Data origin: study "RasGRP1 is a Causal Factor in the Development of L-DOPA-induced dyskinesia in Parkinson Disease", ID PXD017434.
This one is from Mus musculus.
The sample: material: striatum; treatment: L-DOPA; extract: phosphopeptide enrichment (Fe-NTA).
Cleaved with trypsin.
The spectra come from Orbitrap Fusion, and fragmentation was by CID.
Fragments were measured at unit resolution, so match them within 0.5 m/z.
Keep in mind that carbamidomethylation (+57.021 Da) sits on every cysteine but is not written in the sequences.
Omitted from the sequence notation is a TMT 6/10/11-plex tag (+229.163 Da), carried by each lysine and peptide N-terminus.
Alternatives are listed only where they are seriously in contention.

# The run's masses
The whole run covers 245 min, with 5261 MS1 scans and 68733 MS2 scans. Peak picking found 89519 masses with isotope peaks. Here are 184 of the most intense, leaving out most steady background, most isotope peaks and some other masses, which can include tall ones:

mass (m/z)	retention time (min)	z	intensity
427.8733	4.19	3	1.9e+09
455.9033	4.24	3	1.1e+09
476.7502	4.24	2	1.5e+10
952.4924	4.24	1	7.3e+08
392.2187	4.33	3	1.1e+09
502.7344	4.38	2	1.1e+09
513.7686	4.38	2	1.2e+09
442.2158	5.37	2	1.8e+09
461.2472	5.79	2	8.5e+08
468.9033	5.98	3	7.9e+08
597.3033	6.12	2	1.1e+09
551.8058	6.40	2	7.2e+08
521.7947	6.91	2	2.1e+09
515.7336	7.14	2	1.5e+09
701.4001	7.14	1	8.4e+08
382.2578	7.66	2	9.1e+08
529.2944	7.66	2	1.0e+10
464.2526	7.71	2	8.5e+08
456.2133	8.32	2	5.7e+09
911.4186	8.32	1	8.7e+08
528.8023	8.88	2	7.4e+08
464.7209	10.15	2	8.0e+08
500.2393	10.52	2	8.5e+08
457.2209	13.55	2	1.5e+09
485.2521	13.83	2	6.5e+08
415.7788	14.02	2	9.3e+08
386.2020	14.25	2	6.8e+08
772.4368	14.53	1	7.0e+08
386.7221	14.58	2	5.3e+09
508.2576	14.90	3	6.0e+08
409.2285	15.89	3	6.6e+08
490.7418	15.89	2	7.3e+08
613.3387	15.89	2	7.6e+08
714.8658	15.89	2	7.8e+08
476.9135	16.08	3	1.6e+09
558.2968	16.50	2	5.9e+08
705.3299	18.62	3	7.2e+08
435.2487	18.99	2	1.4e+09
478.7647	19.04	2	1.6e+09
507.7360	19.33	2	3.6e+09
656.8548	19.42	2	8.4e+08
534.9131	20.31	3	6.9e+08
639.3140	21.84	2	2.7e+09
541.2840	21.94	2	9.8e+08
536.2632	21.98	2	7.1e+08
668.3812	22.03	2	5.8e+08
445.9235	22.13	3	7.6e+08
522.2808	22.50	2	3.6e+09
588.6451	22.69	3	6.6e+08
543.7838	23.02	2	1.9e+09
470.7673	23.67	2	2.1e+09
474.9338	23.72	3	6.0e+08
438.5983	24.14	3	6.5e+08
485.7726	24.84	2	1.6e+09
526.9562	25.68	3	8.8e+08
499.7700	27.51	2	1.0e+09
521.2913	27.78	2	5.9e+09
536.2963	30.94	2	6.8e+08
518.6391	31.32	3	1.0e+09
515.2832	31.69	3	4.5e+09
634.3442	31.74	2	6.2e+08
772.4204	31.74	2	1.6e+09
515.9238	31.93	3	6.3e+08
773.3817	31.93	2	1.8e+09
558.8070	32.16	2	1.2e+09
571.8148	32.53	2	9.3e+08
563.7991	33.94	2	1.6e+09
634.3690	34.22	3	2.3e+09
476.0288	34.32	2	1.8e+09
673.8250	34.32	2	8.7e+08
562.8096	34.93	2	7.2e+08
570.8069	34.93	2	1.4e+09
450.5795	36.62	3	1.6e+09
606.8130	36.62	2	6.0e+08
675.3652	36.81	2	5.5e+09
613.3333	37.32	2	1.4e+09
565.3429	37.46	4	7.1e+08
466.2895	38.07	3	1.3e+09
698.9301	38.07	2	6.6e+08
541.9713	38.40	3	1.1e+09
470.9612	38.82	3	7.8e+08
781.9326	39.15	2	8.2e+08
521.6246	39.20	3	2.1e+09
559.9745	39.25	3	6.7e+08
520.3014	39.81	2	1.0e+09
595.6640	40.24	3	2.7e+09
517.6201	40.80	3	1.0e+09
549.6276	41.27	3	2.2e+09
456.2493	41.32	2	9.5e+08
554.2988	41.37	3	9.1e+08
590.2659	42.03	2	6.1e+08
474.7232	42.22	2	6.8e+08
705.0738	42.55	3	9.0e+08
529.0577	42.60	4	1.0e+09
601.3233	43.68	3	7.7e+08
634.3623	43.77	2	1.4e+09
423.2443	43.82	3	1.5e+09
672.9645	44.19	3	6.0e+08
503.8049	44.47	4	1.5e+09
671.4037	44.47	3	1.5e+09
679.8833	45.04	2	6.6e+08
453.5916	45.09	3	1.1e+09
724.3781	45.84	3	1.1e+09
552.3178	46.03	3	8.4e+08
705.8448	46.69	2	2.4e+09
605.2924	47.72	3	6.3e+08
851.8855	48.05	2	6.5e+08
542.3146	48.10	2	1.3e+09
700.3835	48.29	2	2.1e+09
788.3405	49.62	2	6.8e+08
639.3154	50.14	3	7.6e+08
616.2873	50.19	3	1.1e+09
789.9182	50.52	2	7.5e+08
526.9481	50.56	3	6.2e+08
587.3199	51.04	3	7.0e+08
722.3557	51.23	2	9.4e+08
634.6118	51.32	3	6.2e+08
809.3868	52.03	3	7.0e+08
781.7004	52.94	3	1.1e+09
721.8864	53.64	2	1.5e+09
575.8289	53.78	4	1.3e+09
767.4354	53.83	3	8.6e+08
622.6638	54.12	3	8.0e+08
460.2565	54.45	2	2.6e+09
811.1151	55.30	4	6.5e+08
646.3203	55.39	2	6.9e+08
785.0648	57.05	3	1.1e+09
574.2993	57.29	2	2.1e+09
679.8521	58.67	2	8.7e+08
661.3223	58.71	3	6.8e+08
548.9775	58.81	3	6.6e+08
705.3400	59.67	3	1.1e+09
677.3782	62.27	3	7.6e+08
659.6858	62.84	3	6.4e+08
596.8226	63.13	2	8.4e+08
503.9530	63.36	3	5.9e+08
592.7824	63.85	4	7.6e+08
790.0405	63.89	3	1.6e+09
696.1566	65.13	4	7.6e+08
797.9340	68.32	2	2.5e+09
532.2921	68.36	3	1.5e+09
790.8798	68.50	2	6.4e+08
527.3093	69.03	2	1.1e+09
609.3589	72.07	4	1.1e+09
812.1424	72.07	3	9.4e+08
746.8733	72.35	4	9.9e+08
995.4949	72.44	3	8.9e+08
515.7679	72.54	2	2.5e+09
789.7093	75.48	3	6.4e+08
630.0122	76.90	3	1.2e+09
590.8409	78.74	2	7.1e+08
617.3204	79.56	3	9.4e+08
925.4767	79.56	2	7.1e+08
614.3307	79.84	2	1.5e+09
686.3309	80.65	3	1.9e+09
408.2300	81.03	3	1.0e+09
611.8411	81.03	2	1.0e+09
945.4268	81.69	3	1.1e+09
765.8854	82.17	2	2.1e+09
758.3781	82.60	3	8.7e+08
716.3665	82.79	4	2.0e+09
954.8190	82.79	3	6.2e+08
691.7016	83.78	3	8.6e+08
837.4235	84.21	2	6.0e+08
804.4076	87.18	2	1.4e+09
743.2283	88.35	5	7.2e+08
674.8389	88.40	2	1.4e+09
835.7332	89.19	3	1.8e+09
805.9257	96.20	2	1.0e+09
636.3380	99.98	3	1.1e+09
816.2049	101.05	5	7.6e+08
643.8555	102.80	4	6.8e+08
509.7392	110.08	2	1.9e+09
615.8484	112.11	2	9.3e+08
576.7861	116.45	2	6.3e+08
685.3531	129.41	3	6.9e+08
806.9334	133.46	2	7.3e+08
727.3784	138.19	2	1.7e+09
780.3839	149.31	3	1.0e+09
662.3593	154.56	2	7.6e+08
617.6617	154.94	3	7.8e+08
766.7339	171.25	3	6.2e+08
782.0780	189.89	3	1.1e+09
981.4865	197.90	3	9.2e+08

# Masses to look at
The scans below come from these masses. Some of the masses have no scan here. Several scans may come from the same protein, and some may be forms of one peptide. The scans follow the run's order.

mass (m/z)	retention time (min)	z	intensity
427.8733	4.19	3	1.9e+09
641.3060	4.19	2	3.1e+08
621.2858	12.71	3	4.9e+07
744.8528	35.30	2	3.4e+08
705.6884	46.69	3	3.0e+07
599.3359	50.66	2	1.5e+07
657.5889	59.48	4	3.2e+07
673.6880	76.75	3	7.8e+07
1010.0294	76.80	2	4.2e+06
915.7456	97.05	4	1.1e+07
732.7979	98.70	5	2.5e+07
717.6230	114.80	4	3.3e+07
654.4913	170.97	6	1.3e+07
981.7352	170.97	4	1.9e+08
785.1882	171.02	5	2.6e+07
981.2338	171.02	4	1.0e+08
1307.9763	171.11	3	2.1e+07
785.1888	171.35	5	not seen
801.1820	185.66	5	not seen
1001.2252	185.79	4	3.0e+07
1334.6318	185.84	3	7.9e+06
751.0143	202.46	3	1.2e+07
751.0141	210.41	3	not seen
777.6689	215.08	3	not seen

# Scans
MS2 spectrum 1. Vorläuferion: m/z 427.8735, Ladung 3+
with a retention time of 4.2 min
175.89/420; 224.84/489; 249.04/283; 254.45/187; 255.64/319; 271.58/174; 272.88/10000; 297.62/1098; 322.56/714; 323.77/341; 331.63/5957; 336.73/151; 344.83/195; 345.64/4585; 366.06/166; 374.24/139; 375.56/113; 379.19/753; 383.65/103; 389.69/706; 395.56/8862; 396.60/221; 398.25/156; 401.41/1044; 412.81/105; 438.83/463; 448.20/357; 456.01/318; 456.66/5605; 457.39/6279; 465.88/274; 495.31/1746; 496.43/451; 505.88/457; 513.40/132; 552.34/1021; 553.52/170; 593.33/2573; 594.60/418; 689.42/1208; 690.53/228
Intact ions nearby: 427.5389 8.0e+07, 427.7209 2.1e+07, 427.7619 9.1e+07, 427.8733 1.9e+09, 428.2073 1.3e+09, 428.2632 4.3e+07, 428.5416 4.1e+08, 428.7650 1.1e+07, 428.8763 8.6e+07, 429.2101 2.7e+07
Assigned peaks: {"593.33": "y5", "297.62": "y5++", "495.31": "b3 +AHG", "552.34": "b4 +G", "689.42": "b5 +H", "345.64": "b5++", "398.25": "y4-H3PO4", "456.66": "b8-H3PO4++", "395.56": "precursor-H3PO4+++", "496.43": "b3 isotope", "553.52": "b4 isotope", "690.53": "b5 isotope"}
Match: AHGGHPGS(+79.97)PR (0.99)

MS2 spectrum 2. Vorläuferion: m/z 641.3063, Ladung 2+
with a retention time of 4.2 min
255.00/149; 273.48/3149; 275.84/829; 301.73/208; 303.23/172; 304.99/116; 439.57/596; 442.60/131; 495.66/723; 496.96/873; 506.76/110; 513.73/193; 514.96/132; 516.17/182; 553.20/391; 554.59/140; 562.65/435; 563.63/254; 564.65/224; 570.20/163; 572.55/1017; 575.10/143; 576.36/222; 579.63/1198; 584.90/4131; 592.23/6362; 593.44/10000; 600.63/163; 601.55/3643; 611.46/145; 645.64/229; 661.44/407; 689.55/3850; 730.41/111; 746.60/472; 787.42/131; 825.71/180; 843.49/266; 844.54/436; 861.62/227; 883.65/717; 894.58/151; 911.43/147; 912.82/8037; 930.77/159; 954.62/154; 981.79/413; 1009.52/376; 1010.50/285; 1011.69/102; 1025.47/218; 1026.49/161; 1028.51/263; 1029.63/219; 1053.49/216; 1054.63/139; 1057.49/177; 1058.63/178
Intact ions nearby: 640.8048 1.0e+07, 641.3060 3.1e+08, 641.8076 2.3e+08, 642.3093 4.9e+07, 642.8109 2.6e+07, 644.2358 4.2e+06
Assigned peaks: {"439.57": "y3 +S(+79.97)PR", "593.44": "y5 +PG", "844.54": "y8 +GGH", "843.49": "b7", "576.36": "y5-NH3", "746.60": "y8-H3PO4", "883.65": "y9-H3PO4", "912.82": "b8-H3PO4", "496.96": "b8-H2O++", "1009.52": "b9-H3PO4", "273.48": "a1", "689.55": "b5 or y7-H3PO4", "592.23": "precursor-H3PO4++"}
Match: AHGGHPGS(+79.97)PR (0.99)

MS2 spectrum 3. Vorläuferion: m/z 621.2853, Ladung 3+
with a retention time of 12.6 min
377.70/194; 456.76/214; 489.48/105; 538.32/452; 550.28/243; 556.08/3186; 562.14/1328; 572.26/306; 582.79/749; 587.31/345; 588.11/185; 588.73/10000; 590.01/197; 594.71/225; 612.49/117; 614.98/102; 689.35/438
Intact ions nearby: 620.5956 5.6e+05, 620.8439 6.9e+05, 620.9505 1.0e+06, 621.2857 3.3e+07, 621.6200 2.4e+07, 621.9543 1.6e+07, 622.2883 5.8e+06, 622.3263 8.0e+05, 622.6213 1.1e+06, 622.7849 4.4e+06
Assigned peaks: {"587.31": "y10++", "689.35": "b5", "538.32": "y10-H3PO4++", "588.73": "precursor-H3PO4+++"}
Match: AHGGHPGS(+79.97)PRGSLS(+79.97)R (0.40); else AHGGHPGS(+79.97)PRGS(+79.97)LSR (0.40); else AHGGHPGSPRGS(+79.97)LS(+79.97)R (0.05)

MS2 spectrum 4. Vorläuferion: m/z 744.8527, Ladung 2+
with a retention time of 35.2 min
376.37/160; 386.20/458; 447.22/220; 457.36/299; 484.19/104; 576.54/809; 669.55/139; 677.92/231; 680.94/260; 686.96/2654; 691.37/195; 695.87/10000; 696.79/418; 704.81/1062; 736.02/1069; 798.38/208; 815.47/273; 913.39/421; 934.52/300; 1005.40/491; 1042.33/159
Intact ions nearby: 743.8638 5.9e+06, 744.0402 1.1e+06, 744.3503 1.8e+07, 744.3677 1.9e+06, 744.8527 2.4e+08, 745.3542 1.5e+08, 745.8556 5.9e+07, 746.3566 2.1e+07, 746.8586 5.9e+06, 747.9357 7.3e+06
Assigned peaks: {"376.37": "y1 +K", "447.22": "y2 +A", "576.54": "y3 +E", "934.52": "y6 +NED", "1005.40": "y7 +A", "484.19": "b2 +SS(+79.97)", "798.38": "b5 +ANE", "913.39": "b6 +D", "1042.33": "b7 +E", "386.20": "b2-H3PO4", "457.36": "b3-H3PO4", "815.47": "b6-H3PO4", "695.87": "precursor-H3PO4++", "736.02": "precursor-H2O++"}
Match: SS(+79.97)ANEDEAK (0.50); else S(+79.97)SANEDEAK (0.50)

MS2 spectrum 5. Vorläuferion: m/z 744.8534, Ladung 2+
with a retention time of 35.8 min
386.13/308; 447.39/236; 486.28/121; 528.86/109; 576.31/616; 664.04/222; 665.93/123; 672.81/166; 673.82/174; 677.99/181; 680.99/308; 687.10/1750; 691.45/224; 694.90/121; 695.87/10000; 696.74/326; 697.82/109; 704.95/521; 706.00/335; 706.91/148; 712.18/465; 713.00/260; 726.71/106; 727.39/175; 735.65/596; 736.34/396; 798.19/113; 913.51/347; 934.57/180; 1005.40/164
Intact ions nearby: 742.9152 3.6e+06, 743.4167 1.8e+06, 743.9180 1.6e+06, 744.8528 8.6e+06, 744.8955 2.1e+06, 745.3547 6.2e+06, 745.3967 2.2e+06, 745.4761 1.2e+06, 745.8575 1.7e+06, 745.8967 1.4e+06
Assigned peaks: {"447.39": "y2 +AK", "576.31": "y3 +E", "691.45": "y4 +D", "913.51": "b6", "386.13": "b2-H3PO4", "695.87": "precursor-H3PO4++"}
Match: S(+79.97)SANEDEAK (0.55); else SS(+79.97)ANEDEAK (0.45)

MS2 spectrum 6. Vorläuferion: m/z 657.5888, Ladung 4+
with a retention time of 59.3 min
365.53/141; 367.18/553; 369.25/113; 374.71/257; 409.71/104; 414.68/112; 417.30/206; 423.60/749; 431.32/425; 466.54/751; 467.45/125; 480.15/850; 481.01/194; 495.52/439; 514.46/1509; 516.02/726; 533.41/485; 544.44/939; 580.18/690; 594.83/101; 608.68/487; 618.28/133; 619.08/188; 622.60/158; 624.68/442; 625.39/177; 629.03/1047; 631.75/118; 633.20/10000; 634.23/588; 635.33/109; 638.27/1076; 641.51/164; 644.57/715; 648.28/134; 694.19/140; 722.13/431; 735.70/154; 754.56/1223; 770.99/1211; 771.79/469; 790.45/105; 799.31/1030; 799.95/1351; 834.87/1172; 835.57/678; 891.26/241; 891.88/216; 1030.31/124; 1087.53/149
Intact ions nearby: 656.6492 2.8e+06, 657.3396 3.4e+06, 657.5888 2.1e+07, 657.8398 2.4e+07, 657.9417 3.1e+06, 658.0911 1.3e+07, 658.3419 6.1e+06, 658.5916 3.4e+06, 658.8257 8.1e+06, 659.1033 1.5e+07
Assigned peaks: {"644.57": "y10++", "770.99": "y13++ +PGV", "514.46": "y13+++", "799.31": "y14++ +G", "834.87": "y15++ +A", "754.56": "y20+++", "367.18": "b1 +H", "423.60": "b5++", "480.15": "b6++ +L", "516.02": "b7++ +A", "544.44": "b8++ +G", "374.71": "b5-H3PO4++", "431.32": "b6-H3PO4++", "495.52": "b8-H3PO4++", "633.20": "precursor-H3PO4++++"}
Match: HPS(+79.97)SQLAGPGVEGGEGTQKPR (0.70); else HPSS(+79.97)QLAGPGVEGGEGTQKPR (0.30)

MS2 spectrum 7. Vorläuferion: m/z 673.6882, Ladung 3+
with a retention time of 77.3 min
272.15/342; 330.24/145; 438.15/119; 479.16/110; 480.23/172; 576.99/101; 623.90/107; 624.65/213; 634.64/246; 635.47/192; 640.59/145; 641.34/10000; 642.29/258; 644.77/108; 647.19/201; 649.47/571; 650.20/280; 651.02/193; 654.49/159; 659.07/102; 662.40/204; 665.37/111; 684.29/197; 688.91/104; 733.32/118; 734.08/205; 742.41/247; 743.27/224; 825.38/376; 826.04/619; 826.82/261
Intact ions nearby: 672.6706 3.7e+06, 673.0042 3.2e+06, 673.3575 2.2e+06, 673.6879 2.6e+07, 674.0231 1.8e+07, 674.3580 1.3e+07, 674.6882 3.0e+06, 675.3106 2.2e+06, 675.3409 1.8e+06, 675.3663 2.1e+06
Assigned peaks: {"272.15": "y2 +PR", "649.47": "b8++", "742.41": "b10++ +SV", "641.34": "precursor-H3PO4+++"}
Match: AKPAMPQDSVPS(+79.97)PR (0.90)

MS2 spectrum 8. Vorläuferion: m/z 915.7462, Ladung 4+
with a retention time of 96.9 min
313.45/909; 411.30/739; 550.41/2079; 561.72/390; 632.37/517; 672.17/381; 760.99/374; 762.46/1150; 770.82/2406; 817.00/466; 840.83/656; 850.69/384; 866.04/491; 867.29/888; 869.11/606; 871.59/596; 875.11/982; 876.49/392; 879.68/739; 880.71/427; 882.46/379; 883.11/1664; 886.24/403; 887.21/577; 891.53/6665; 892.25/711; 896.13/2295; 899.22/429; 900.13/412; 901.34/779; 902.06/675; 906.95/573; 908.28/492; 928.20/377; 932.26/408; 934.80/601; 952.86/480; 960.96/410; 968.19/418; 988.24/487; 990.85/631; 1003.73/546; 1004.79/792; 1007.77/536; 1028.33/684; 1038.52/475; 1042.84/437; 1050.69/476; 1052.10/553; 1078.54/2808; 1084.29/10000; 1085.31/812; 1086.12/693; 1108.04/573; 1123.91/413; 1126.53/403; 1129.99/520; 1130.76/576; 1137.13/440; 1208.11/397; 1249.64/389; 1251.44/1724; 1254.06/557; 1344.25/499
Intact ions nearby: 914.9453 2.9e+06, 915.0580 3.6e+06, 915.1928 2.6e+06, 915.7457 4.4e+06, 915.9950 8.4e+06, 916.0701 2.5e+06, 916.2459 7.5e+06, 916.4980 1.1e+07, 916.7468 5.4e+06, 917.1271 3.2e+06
Assigned peaks: {"550.41": "y3 +SSK", "762.46": "y5 +PD", "1084.29": "y26+++", "411.30": "b1 +T(+79.97)", "876.49": "b6", "866.04": "b14-H3PO4++", "1050.69": "b18-H3PO4++"}
Match: T(+79.97)PALSPQRPLTTQQPQSGTLKEPDSSK (0.40); else TPALS(+79.97)PQRPLTTQQPQSGTLKEPDSSK (0.25); else TPALSPQRPLTTQQPQS(+79.97)GTLKEPDSSK (0.15)

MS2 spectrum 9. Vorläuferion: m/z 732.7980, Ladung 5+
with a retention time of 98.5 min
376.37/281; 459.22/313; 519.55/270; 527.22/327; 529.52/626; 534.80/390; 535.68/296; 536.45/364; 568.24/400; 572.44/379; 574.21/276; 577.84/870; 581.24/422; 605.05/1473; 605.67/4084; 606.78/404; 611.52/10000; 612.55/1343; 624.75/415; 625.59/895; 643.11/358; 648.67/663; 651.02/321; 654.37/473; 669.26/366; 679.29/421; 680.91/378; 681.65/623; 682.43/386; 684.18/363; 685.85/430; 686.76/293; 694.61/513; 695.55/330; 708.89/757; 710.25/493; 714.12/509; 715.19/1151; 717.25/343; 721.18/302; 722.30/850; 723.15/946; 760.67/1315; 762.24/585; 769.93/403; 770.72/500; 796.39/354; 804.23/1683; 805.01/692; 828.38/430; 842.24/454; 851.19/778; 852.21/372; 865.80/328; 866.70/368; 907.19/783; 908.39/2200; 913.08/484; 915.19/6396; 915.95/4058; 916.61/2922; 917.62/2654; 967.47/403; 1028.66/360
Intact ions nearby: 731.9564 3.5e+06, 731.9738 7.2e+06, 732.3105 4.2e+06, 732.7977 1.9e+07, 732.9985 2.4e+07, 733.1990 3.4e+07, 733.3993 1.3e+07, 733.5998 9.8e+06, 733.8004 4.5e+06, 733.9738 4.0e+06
Assigned peaks: {"376.37": "y1 +K", "760.67": "y10++", "804.23": "y11++ +S", "916.61": "y13++ +PQ", "611.52": "y13+++", "915.19": "b14++"}
Match: TPALS(+79.97)PQRPLTTQQPQSGTLKEPDSSK (0.65); else TPALSPQRPLTT(+79.97)QQPQSGTLKEPDSSK (0.10); else TPALSPQRPLT(+79.97)TQQPQSGTLKEPDSSK (0.10)

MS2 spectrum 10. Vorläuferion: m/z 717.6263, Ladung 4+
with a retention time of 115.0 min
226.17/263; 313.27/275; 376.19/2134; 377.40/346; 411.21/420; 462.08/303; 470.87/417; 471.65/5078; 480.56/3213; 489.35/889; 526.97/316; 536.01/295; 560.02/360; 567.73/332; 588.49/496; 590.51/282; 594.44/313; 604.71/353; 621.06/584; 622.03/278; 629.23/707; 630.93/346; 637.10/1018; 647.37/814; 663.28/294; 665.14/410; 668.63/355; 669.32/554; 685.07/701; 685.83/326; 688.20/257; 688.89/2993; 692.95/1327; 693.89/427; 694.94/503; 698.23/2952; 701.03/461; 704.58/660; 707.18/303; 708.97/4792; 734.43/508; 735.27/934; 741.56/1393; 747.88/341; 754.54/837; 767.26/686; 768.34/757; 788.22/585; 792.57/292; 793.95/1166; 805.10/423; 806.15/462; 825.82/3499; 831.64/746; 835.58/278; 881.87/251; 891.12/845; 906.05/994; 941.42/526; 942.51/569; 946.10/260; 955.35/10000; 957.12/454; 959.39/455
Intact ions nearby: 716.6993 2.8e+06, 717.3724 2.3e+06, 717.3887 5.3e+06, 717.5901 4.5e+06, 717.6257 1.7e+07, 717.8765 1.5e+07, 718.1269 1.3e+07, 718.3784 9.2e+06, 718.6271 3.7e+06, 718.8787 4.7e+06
Assigned peaks: {"376.19": "y1 +K", "489.35": "y2 +L", "590.51": "y3 +T", "647.37": "y4 +G", "734.43": "y5 +S", "959.39": "y7 +PQ", "480.56": "y7++", "708.97": "y11++", "411.21": "b1 +T(+79.97)", "891.12": "b13++", "955.35": "b14++ +Q", "594.44": "b4-H3PO4", "906.05": "b14-H3PO4++"}
Match: T(+79.97)PALS(+79.97)PQRPLTTQQPQSGTLK (0.85); else T(+79.97)PALSPQRPLTT(+79.97)QQPQSGTLK (0.05)

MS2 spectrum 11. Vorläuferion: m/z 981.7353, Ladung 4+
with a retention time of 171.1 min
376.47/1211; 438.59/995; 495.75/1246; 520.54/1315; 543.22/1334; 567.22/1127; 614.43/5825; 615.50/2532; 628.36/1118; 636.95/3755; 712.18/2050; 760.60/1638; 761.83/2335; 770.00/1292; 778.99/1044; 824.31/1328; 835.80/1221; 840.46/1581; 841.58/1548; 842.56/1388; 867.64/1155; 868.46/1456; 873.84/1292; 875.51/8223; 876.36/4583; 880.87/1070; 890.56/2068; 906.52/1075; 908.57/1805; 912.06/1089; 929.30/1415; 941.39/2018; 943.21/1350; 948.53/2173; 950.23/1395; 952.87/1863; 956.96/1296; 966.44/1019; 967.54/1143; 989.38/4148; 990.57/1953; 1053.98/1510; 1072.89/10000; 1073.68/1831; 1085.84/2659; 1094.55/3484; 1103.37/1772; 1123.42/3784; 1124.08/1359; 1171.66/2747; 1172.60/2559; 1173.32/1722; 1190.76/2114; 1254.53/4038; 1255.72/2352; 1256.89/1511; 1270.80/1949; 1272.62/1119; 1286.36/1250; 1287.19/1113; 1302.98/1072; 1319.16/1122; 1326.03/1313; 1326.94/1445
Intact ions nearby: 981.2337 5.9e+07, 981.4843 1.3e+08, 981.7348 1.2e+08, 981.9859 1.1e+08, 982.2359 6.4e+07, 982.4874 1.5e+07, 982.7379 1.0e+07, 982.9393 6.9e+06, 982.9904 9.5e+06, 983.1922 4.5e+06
Assigned peaks: {"875.51": "y6", "989.38": "y7 +N", "1072.89": "y18++", "614.43": "b4", "840.46": "b6 +PE", "1171.66": "b9 +TTE", "1272.62": "b10 +T", "636.95": "b10++", "1053.98": "b17++ or b18-H3PO4++", "956.96": "precursor-H3PO4++++", "615.50": "b4 isotope", "876.36": "y6 isotope", "990.57": "y7 isotope"}
Match: AELAPETTETPVET(+79.97)PETVQATDLSLNPEEGSK at M+2 (0.60); else AELAPETTETPVETPETVQATDLS(+79.97)LNPEEGSK at M+2 (0.10); else AELAPETTETPVETPET(+79.97)VQATDLSLNPEEGSK at M+2 (0.05); else AELAPETTETPVETPETVQAT(+79.97)DLSLNPEEGSK at M+2 (0.05)

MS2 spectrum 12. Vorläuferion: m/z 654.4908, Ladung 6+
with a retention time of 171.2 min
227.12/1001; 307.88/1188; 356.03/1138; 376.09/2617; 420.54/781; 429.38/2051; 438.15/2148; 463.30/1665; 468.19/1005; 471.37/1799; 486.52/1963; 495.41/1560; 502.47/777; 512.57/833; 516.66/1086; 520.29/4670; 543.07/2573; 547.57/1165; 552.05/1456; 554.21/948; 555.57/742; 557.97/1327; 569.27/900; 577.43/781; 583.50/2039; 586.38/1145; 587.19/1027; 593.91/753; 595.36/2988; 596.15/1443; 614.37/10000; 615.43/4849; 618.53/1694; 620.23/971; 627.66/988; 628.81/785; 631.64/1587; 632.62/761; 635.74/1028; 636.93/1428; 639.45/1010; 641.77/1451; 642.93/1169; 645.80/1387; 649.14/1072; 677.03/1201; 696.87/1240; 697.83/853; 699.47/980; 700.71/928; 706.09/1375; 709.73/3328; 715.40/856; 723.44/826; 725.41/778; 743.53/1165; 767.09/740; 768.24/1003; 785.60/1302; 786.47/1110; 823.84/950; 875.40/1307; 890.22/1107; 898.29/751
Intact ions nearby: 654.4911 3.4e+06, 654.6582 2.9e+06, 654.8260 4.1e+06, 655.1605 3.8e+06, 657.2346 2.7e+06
Assigned peaks: {"376.09": "y1 +K", "463.30": "y2 +S", "520.29": "y3 +G", "875.40": "y6 +PEE", "495.41": "y7++ +N", "709.73": "y11++", "614.37": "b4", "725.41": "b11++", "615.43": "b4 isotope"}
Match: AELAPETTET(+79.97)PVETPETVQATDLSLNPEEGSK (0.15); else AELAPETTETPVETPETVQATDLS(+79.97)LNPEEGSK (0.15); else AELAPETTETPVET(+79.97)PETVQATDLSLNPEEGSK (0.15); else AELAPET(+79.97)TETPVETPETVQATDLSLNPEEGSK (0.15)

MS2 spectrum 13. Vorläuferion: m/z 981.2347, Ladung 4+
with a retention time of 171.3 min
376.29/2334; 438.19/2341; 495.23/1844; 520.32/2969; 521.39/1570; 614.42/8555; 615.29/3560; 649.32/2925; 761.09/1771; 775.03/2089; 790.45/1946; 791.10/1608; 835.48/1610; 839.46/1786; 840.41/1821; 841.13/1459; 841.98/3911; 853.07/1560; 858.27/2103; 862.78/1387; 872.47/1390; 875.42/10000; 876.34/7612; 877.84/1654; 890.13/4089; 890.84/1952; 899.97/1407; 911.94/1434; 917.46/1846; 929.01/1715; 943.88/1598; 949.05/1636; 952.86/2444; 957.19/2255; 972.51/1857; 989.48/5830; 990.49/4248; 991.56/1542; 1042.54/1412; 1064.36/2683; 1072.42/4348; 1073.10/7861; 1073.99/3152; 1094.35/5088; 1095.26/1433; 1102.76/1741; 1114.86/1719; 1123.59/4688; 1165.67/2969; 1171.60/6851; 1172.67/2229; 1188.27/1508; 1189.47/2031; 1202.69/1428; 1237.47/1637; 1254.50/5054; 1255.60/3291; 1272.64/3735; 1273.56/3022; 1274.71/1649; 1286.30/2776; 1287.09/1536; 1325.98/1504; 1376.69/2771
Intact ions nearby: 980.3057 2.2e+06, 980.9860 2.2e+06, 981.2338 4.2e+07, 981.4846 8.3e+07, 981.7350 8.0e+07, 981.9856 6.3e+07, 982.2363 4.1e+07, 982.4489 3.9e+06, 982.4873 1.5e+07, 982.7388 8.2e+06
Assigned peaks: {"376.29": "y1 +K", "520.32": "y3 +GS", "649.32": "y4 +E", "875.42": "y6 +PE", "438.19": "y6++", "989.48": "y7 +N", "495.23": "y7++", "1189.47": "y9 +SL", "1072.42": "y18++", "1325.98": "y22++", "614.42": "b4", "840.41": "b6 +PE", "1042.54": "b8 +TT", "1171.60": "b9 +E", "1272.64": "b10 +T", "1202.69": "b20++", "972.51": "y7-NH3", "615.29": "b4 isotope", "990.49": "y7 isotope", "1172.67": "b9 isotope", "1273.56": "b10 isotope"}
Match: AELAPETTETPVET(+79.97)PETVQATDLSLNPEEGSK (0.40); else AELAPETTET(+79.97)PVETPETVQATDLSLNPEEGSK (0.30); else AELAPETTETPVETPETVQAT(+79.97)DLSLNPEEGSK (0.10)

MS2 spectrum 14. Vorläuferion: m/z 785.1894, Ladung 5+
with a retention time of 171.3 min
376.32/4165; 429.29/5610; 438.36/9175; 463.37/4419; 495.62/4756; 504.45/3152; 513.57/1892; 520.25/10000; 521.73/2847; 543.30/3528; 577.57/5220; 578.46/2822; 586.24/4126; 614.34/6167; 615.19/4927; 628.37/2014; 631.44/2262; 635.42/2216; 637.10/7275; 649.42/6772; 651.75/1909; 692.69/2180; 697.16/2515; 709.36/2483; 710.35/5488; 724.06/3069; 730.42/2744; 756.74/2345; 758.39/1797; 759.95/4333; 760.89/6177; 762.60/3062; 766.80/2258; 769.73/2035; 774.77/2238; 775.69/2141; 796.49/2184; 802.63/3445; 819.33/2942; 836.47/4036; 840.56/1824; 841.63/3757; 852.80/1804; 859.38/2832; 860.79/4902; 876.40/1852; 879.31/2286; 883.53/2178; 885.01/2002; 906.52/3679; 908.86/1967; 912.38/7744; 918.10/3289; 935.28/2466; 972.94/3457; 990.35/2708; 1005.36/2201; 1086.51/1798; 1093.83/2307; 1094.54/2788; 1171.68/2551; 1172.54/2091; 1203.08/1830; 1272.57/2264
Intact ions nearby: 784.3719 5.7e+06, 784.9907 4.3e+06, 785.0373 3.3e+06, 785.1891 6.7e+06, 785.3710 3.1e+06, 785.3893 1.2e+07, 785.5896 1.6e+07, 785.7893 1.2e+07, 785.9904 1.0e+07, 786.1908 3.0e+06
Assigned peaks: {"376.32": "y1 +K", "463.37": "y2 +S", "520.25": "y3 +G", "649.42": "y4 +E", "438.36": "y6++ +PE", "709.36": "y11++", "759.95": "y12++ +T", "543.30": "b3 +AEL", "614.34": "b4 +A", "840.56": "b6 +PE", "1171.68": "b9 +TTE", "1272.57": "b10 +T", "631.44": "y4-H2O", "1172.54": "b9 isotope"}
Match: AELAPETTETPVET(+79.97)PETVQATDLSLNPEEGSK (0.65); else AELAPETTET(+79.97)PVETPETVQATDLSLNPEEGSK (0.20); else AELAPETTETPVETPET(+79.97)VQATDLSLNPEEGSK (0.10)

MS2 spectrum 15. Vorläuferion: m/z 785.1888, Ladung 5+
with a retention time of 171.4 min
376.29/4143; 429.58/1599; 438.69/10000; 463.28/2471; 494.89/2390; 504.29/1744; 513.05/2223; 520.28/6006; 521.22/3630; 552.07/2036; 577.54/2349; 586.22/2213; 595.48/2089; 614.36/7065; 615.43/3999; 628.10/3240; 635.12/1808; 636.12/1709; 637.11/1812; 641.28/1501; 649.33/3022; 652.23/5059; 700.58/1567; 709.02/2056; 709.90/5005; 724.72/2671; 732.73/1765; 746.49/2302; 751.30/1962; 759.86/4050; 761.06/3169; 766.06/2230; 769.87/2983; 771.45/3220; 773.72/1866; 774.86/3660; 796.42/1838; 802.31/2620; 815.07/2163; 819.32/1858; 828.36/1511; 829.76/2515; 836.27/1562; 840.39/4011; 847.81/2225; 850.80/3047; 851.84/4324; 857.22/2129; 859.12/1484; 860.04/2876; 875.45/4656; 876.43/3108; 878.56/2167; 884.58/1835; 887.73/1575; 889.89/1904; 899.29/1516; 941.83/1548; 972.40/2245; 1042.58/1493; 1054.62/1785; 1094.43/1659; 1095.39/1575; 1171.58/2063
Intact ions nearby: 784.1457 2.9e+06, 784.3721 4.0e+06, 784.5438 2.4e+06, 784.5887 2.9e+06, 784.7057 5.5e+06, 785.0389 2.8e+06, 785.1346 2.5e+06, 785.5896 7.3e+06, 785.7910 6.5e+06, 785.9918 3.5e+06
Assigned peaks: {"376.29": "y1 +K", "463.28": "y2 +S", "520.28": "y3 +G", "649.33": "y4 +E", "875.45": "y6 +PE", "595.48": "y9++ +SLN", "759.86": "y12++ +TDL", "614.36": "b4", "840.39": "b6 +PE", "1042.58": "b8 +TT", "1171.58": "b9 +E", "876.43": "y6 isotope"}
Match: AELAPETTET(+79.97)PVETPETVQATDLSLNPEEGSK (0.65); else AELAPETTETPVET(+79.97)PETVQATDLSLNPEEGSK (0.25)

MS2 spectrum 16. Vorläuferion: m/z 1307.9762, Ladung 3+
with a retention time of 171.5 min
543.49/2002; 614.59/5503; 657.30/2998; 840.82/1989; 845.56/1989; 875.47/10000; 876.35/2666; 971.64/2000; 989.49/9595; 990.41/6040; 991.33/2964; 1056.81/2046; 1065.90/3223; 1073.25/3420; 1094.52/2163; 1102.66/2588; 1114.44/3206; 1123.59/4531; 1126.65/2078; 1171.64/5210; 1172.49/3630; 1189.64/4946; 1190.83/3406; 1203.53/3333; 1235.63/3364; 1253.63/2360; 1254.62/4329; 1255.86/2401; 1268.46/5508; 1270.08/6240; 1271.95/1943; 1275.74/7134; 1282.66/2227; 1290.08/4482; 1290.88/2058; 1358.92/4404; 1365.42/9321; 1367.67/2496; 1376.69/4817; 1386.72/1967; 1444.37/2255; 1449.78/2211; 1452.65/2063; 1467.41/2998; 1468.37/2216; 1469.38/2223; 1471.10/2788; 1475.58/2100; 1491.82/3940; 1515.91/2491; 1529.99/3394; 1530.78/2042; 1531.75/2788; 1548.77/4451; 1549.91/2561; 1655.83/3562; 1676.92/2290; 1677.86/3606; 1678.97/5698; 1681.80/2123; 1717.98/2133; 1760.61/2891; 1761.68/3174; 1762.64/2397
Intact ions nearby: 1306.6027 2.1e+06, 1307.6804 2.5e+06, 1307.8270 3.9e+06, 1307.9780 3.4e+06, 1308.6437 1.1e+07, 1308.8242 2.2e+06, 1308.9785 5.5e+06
Assigned peaks: {"875.47": "y6", "989.49": "y7 +N", "1102.66": "y8 +L", "1189.64": "y9 +S", "1717.98": "y14", "543.49": "b3 +AEL", "1171.64": "b9", "1467.41": "b25++", "1254.62": "b10-H2O", "1475.58": "b26-H3PO4++", "1275.74": "precursor-H3PO4+++", "876.35": "y6 isotope", "990.41": "y7 isotope", "1172.49": "b9 isotope", "1190.83": "y9 isotope"}
Match: AELAPETTETPVET(+79.97)PETVQATDLSLNPEEGSK (0.30); else AELAPETTET(+79.97)PVETPETVQATDLSLNPEEGSK (0.30); else AELAPETT(+79.97)ETPVETPETVQATDLSLNPEEGSK (0.10); else AELAPET(+79.97)TETPVETPETVQATDLSLNPEEGSK (0.10)

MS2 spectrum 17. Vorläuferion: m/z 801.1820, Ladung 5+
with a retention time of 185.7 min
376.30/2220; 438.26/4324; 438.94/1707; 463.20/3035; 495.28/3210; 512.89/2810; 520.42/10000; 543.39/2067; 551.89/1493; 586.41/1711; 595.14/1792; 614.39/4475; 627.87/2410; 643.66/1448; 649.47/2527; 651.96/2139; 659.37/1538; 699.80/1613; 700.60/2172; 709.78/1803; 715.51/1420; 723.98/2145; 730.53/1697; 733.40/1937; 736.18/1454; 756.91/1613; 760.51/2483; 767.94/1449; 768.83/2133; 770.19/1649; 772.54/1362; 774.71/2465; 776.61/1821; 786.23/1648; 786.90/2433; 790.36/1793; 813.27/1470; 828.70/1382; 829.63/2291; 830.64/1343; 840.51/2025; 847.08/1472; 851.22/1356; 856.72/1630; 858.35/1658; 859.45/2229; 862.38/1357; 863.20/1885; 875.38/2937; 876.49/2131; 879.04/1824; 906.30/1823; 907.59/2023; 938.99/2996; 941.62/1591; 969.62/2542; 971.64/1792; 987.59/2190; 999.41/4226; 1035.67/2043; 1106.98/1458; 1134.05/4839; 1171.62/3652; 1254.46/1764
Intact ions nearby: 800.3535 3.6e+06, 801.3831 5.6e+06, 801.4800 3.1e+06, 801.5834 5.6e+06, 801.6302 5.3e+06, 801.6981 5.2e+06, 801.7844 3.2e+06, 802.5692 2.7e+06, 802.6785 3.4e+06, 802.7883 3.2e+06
Assigned peaks: {"376.30": "y1 +K", "463.20": "y2 +S", "520.42": "y3 +G", "649.47": "y4 +E", "875.38": "y6 +PE", "438.26": "y6++", "495.28": "y7++ +N", "543.39": "b3 +AEL", "614.39": "b4 +A", "840.51": "b6 +PE", "941.62": "b7 +T", "1171.62": "b9 +TE", "1134.05": "b18-H2O++", "876.49": "y6 isotope"}
Match: AELAPETTET(+79.97)PVET(+79.97)PETVQATDLSLNPEEGSK (0.40); else AELAPETT(+79.97)ETPVET(+79.97)PETVQATDLSLNPEEGSK (0.10); else AELAPETTET(+79.97)PVETPET(+79.97)VQATDLSLNPEEGSK (0.10)

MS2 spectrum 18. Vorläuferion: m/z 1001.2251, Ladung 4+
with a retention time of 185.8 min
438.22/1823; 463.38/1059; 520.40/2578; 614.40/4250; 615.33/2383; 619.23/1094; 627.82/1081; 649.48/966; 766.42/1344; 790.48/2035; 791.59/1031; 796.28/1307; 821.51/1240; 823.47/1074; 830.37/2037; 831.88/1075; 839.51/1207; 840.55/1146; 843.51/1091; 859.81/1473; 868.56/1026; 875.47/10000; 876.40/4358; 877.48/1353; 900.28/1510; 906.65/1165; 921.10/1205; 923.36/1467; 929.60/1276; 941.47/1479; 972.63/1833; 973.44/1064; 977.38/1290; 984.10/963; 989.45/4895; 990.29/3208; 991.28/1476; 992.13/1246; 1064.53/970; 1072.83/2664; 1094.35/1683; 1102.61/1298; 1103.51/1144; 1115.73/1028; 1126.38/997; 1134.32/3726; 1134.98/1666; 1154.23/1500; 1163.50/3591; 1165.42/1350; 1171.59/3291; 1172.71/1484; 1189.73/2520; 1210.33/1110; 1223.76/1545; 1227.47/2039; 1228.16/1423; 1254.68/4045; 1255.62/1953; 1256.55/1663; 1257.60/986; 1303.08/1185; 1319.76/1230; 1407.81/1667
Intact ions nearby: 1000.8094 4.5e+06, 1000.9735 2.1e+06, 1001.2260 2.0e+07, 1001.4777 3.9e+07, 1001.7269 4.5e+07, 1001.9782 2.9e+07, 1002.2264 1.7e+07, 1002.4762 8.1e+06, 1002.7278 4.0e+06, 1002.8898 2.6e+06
Assigned peaks: {"463.38": "y2 +SK", "520.40": "y3 +G", "649.48": "y4 +E", "875.47": "y6 +PE", "438.22": "y6++", "989.45": "y7 +N", "1102.61": "y8 +L", "1189.73": "y9 +S", "1072.83": "y18++", "1163.50": "y19++ +T(+79.97)", "614.40": "b4", "941.47": "b7 +PET", "1171.59": "b9 +TE", "1254.68": "b10-H3PO4", "1134.32": "b18-H2O++", "876.40": "y6 isotope", "990.29": "y7 isotope", "1103.51": "y8 isotope", "1172.71": "b9 isotope", "1255.62": "b10-H3PO4 isotope"}
Match: AELAPETTET(+79.97)PVET(+79.97)PETVQATDLSLNPEEGSK (0.45); else AELAPETT(+79.97)ETPVET(+79.97)PETVQATDLSLNPEEGSK (0.15); else AELAPETTET(+79.97)PVETPET(+79.97)VQATDLSLNPEEGSK (0.10); else AELAPETTET(+79.97)PVETPETVQAT(+79.97)DLSLNPEEGSK (0.05)

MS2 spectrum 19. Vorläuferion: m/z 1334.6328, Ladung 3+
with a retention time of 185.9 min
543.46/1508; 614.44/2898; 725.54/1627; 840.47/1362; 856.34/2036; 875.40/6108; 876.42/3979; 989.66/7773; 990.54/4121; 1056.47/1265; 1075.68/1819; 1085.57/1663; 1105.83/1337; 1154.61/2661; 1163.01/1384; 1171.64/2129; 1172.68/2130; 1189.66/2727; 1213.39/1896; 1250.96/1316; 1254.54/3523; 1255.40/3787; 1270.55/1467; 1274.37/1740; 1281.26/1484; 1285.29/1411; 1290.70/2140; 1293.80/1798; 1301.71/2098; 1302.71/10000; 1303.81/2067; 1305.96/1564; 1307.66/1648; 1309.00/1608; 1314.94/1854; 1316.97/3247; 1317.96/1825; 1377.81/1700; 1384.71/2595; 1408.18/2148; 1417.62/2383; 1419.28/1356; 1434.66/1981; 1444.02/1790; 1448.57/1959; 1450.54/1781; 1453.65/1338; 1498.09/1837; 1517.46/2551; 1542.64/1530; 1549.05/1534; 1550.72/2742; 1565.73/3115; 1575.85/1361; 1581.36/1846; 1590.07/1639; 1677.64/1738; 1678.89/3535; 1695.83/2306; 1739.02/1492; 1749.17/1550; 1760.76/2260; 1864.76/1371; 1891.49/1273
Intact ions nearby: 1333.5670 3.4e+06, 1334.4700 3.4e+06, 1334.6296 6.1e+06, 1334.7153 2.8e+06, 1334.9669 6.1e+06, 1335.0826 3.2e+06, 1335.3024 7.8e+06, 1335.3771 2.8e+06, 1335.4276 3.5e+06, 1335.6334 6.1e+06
Assigned peaks: {"875.40": "y6", "989.66": "y7 +N", "1189.66": "y9 +SL", "1302.71": "y10 +L", "1417.62": "y11 +D", "1163.01": "y19++", "543.46": "b3 +AEL", "614.44": "b4 +A", "840.47": "b6 +PE", "1171.64": "b9 +TTE", "725.54": "b11++ +T(+79.97)P", "1450.54": "b24++", "1085.57": "y8-NH3", "1172.68": "y9-NH3", "1254.54": "b10-H3PO4", "1760.76": "b14-H3PO4", "1301.71": "b22-H3PO4++", "876.42": "y6 isotope", "990.54": "y7 isotope", "1303.81": "y10 isotope"}
Match: AELAPETTET(+79.97)PVET(+79.97)PETVQATDLSLNPEEGSK (0.40); else AELAPETTET(+79.97)PVETPET(+79.97)VQATDLSLNPEEGSK (0.10); else AELAPETT(+79.97)ETPVET(+79.97)PETVQATDLSLNPEEGSK (0.10); else AELAPET(+79.97)TETPVET(+79.97)PETVQATDLSLNPEEGSK (0.10)

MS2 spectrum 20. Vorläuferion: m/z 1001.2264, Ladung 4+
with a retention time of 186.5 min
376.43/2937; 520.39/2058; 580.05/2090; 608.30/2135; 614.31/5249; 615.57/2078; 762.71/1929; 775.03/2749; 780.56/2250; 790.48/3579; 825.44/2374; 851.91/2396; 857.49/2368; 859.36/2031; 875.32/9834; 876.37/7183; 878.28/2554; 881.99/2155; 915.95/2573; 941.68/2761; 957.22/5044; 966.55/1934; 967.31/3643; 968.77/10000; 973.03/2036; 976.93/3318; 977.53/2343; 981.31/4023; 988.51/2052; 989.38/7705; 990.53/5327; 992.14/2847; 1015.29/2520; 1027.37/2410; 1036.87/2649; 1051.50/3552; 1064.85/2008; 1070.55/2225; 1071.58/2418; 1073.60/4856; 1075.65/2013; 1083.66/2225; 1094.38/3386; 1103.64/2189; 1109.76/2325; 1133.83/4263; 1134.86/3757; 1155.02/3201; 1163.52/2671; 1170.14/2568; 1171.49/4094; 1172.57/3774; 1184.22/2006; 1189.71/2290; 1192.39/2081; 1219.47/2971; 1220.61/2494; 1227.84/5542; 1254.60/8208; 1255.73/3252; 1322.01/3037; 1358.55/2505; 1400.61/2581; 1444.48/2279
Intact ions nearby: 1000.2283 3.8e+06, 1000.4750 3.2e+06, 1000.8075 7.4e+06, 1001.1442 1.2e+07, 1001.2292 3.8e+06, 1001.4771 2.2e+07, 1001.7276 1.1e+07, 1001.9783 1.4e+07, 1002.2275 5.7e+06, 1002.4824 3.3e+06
Assigned peaks: {"875.32": "y6", "989.38": "y7 +N", "859.36": "y14++", "1163.52": "y19++", "1227.84": "y20++ +E", "614.31": "b4", "1171.49": "b9", "1400.61": "y11-NH3", "1254.60": "b10-H3PO4", "1094.38": "b18-H3PO4++", "1358.55": "b23-H3PO4++", "976.93": "precursor-H3PO4++++", "990.53": "y7 isotope", "1172.57": "b9 isotope", "1255.73": "b10-H3PO4 isotope"}
Match: AELAPETTET(+79.97)PVET(+79.97)PETVQATDLSLNPEEGSK (0.35); else AELAPETT(+79.97)ETPVET(+79.97)PETVQATDLSLNPEEGSK (0.10); else AELAPETTET(+79.97)PVETPET(+79.97)VQATDLSLNPEEGSK (0.10); else AELAPET(+79.97)TETPVET(+79.97)PETVQATDLSLNPEEGSK (0.05)

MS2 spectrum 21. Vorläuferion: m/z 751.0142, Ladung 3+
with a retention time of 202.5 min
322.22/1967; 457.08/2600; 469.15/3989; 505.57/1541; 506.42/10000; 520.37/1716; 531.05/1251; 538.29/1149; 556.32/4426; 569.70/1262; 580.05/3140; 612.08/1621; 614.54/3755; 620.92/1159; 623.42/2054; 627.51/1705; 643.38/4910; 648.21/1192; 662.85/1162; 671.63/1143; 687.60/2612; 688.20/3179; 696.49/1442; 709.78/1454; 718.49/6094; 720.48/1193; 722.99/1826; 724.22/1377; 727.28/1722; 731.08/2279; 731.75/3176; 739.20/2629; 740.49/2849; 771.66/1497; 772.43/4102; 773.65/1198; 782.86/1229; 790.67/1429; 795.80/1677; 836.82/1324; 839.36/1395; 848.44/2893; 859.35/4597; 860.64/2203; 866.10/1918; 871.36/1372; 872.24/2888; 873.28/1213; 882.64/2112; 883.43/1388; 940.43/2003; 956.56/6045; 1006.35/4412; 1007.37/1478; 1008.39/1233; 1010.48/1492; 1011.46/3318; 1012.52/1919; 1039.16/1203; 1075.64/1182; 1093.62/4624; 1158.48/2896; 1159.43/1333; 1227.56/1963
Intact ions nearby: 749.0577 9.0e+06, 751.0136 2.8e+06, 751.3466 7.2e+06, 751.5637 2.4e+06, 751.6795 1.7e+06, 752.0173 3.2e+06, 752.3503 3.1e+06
Assigned peaks: {"322.22": "y2 +FR", "469.15": "y3 +F", "556.32": "y4 +S", "643.38": "y5 +S", "772.43": "y6 +E", "859.35": "y7 +S", "1006.35": "y8 +F", "1093.62": "y9 +S", "620.92": "y10++ +F", "940.43": "b6", "1011.46": "b7 +A", "506.42": "b7++", "1158.48": "b8 +F", "580.05": "b8++", "623.42": "b9++ +S", "740.49": "b11++ +FS", "848.44": "b13++ +ES", "1039.16": "b16++ +SFF", "531.05": "b8-H3PO4++", "1227.56": "b9-H2O", "614.54": "b9-H2O++", "956.56": "b15-H2O++", "538.29": "y4-H2O or y9-H2O++", "718.49": "precursor-H3PO4+++", "1007.37": "y8 isotope", "1012.52": "b7 isotope", "1159.43": "b8 isotope"}
Match: SQS(+79.97)LTNAFSFSESSFFR (0.55); else S(+79.97)QSLTNAFSFSESSFFR (0.30); else SQSLT(+79.97)NAFSFSESSFFR (0.15)

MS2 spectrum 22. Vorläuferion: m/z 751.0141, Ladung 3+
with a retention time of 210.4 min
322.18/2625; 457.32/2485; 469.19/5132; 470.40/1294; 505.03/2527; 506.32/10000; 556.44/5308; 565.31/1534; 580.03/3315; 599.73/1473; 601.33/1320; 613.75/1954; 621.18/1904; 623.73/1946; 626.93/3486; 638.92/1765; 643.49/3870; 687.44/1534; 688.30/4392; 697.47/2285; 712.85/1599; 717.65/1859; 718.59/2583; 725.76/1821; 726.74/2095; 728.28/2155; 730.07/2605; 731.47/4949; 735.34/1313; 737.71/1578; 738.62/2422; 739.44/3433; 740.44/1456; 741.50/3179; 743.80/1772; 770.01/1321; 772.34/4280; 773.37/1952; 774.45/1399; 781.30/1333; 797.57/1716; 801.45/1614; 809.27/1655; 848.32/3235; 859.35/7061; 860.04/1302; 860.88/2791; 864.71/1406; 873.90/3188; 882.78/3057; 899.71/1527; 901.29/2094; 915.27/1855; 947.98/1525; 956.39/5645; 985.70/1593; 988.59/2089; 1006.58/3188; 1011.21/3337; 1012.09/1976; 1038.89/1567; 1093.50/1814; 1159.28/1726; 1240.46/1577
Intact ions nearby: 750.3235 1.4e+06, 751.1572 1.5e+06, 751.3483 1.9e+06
Assigned peaks: {"322.18": "y2 +FR", "469.19": "y3 +F", "556.44": "y4 +S", "643.49": "y5 +S", "772.34": "y6 +E", "859.35": "y7 +S", "1006.58": "y8 +F", "1093.50": "y9 +S", "1240.46": "y10 +F", "621.18": "y10++", "1011.21": "b7", "580.03": "b8++ +F", "623.73": "b9++ +S", "848.32": "b13++", "1038.89": "b16++ +SFF", "728.28": "b5-H3PO4", "809.27": "b5-NH3", "731.47": "b11-H2O++", "882.78": "b14-H2O++", "956.39": "b15-H2O++", "718.59": "precursor-H3PO4+++", "773.37": "y6 isotope", "1012.09": "b7 isotope"}
Match: SQS(+79.97)LTNAFSFSESSFFR (0.45); else S(+79.97)QSLTNAFSFSESSFFR (0.40); else SQSLT(+79.97)NAFSFSESSFFR (0.15)

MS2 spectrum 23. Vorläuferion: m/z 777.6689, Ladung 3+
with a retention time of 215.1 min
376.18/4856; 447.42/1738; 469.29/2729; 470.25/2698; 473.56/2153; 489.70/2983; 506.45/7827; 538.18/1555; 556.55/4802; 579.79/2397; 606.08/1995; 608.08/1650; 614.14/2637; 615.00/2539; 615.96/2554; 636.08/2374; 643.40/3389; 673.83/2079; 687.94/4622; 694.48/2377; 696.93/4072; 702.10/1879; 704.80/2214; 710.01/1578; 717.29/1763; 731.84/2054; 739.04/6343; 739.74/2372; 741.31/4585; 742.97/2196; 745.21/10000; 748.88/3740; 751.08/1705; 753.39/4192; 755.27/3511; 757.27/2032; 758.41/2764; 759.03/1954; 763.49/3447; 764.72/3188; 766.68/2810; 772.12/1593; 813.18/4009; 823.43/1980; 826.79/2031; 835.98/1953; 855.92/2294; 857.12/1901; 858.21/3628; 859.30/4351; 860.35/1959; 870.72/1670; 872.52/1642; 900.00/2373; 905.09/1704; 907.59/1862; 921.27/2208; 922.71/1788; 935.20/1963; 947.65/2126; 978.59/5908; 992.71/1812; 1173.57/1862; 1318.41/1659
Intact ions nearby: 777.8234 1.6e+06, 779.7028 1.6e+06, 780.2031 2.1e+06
Assigned peaks: {"469.29": "y3 +FFR", "556.55": "y4 +S", "643.40": "y5 +S", "859.30": "y7 +SE", "1173.57": "y9 +S(+79.97)F", "753.39": "y12++ +NAF", "579.79": "b8++", "687.94": "b10-H3PO4++", "835.98": "b12-H2O++", "745.21": "precursor-H3PO4+++"}
Match: SQS(+79.97)LTNAFS(+79.97)FSESSFFR (0.50); else SQSLT(+79.97)NAFS(+79.97)FSESSFFR (0.20); else S(+79.97)QSLTNAFS(+79.97)FSESSFFR (0.15); else SQS(+79.97)LTNAFSFS(+79.97)ESSFFR (0.05)

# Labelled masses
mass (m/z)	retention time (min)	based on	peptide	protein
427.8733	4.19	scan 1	AHGGHPGS(+79.97)PR	Prrt2
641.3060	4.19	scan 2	AHGGHPGS(+79.97)PR	Prrt2
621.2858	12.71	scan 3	AHGGHPGS(+79.97)PRGSLS(+79.97)R (site uncertain)	Prrt2
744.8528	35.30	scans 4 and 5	S(+79.97)SANEDEAK (site uncertain)	Syn2
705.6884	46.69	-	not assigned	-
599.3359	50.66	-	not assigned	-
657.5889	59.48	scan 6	HPS(+79.97)SQLAGPGVEGGEGTQKPR (site uncertain)	Prrt2
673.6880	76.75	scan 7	AKPAMPQDSVPS(+79.97)PR	Acly
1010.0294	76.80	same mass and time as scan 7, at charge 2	AKPAMPQDSVPS(+79.97)PR	Acly
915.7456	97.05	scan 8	T(+79.97)PALSPQRPLTTQQPQSGTLKEPDSSK (only a guess)	Syn2, if the peptide is right
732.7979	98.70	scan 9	TPALS(+79.97)PQRPLTTQQPQSGTLKEPDSSK (site uncertain)	Syn2
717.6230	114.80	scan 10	T(+79.97)PALS(+79.97)PQRPLTTQQPQSGTLK (site uncertain)	Syn2
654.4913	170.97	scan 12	AELAPETTET(+79.97)PVETPETVQATDLSLNPEEGSK (only a guess)	Prrt2, if the peptide is right
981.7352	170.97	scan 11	AELAPETTETPVET(+79.97)PETVQATDLSLNPEEGSK at M+2 (site uncertain)	Prrt2
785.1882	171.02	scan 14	AELAPETTETPVET(+79.97)PETVQATDLSLNPEEGSK (site uncertain)	Prrt2
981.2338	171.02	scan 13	AELAPETTETPVET(+79.97)PETVQATDLSLNPEEGSK (only a guess)	Prrt2, if the peptide is right
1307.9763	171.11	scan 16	AELAPETTETPVET(+79.97)PETVQATDLSLNPEEGSK (only a guess)	Prrt2, if the peptide is right
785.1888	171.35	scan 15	AELAPETTET(+79.97)PVETPETVQATDLSLNPEEGSK (site uncertain)	Prrt2
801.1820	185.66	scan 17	AELAPETTET(+79.97)PVET(+79.97)PETVQATDLSLNPEEGSK (only a guess)	Prrt2, if the peptide is right
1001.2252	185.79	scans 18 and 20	AELAPETTET(+79.97)PVET(+79.97)PETVQATDLSLNPEEGSK (only a guess)	Prrt2, if the peptide is right
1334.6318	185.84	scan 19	AELAPETTET(+79.97)PVET(+79.97)PETVQATDLSLNPEEGSK (only a guess)	Prrt2, if the peptide is right
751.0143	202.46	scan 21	SQS(+79.97)LTNAFSFSESSFFR (site uncertain)	Syn2
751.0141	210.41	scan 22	SQS(+79.97)LTNAFSFSESSFFR (site uncertain)	Syn2
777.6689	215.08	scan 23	SQS(+79.97)LTNAFS(+79.97)FSESSFFR (site uncertain)	Syn2

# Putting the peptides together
- Scans 1, 2, 3, 6, 11, 14 and 15: 4 peptides of Proline-rich transmembrane protein 2 (Prrt2, E9PUL5). These scans cover residues 65-96 and 237-272 of its 346 residues. Scans 12, 13, 16, 17, 18, 19 and 20 may belong here too.
- Scans 4, 5, 9, 10, 21, 22 and 23: 4 peptides of Synapsin-2 (Syn2, Q64332). These scans cover residues 422-448 and 544-569 of its 586 residues. Scan 8 may belong here too.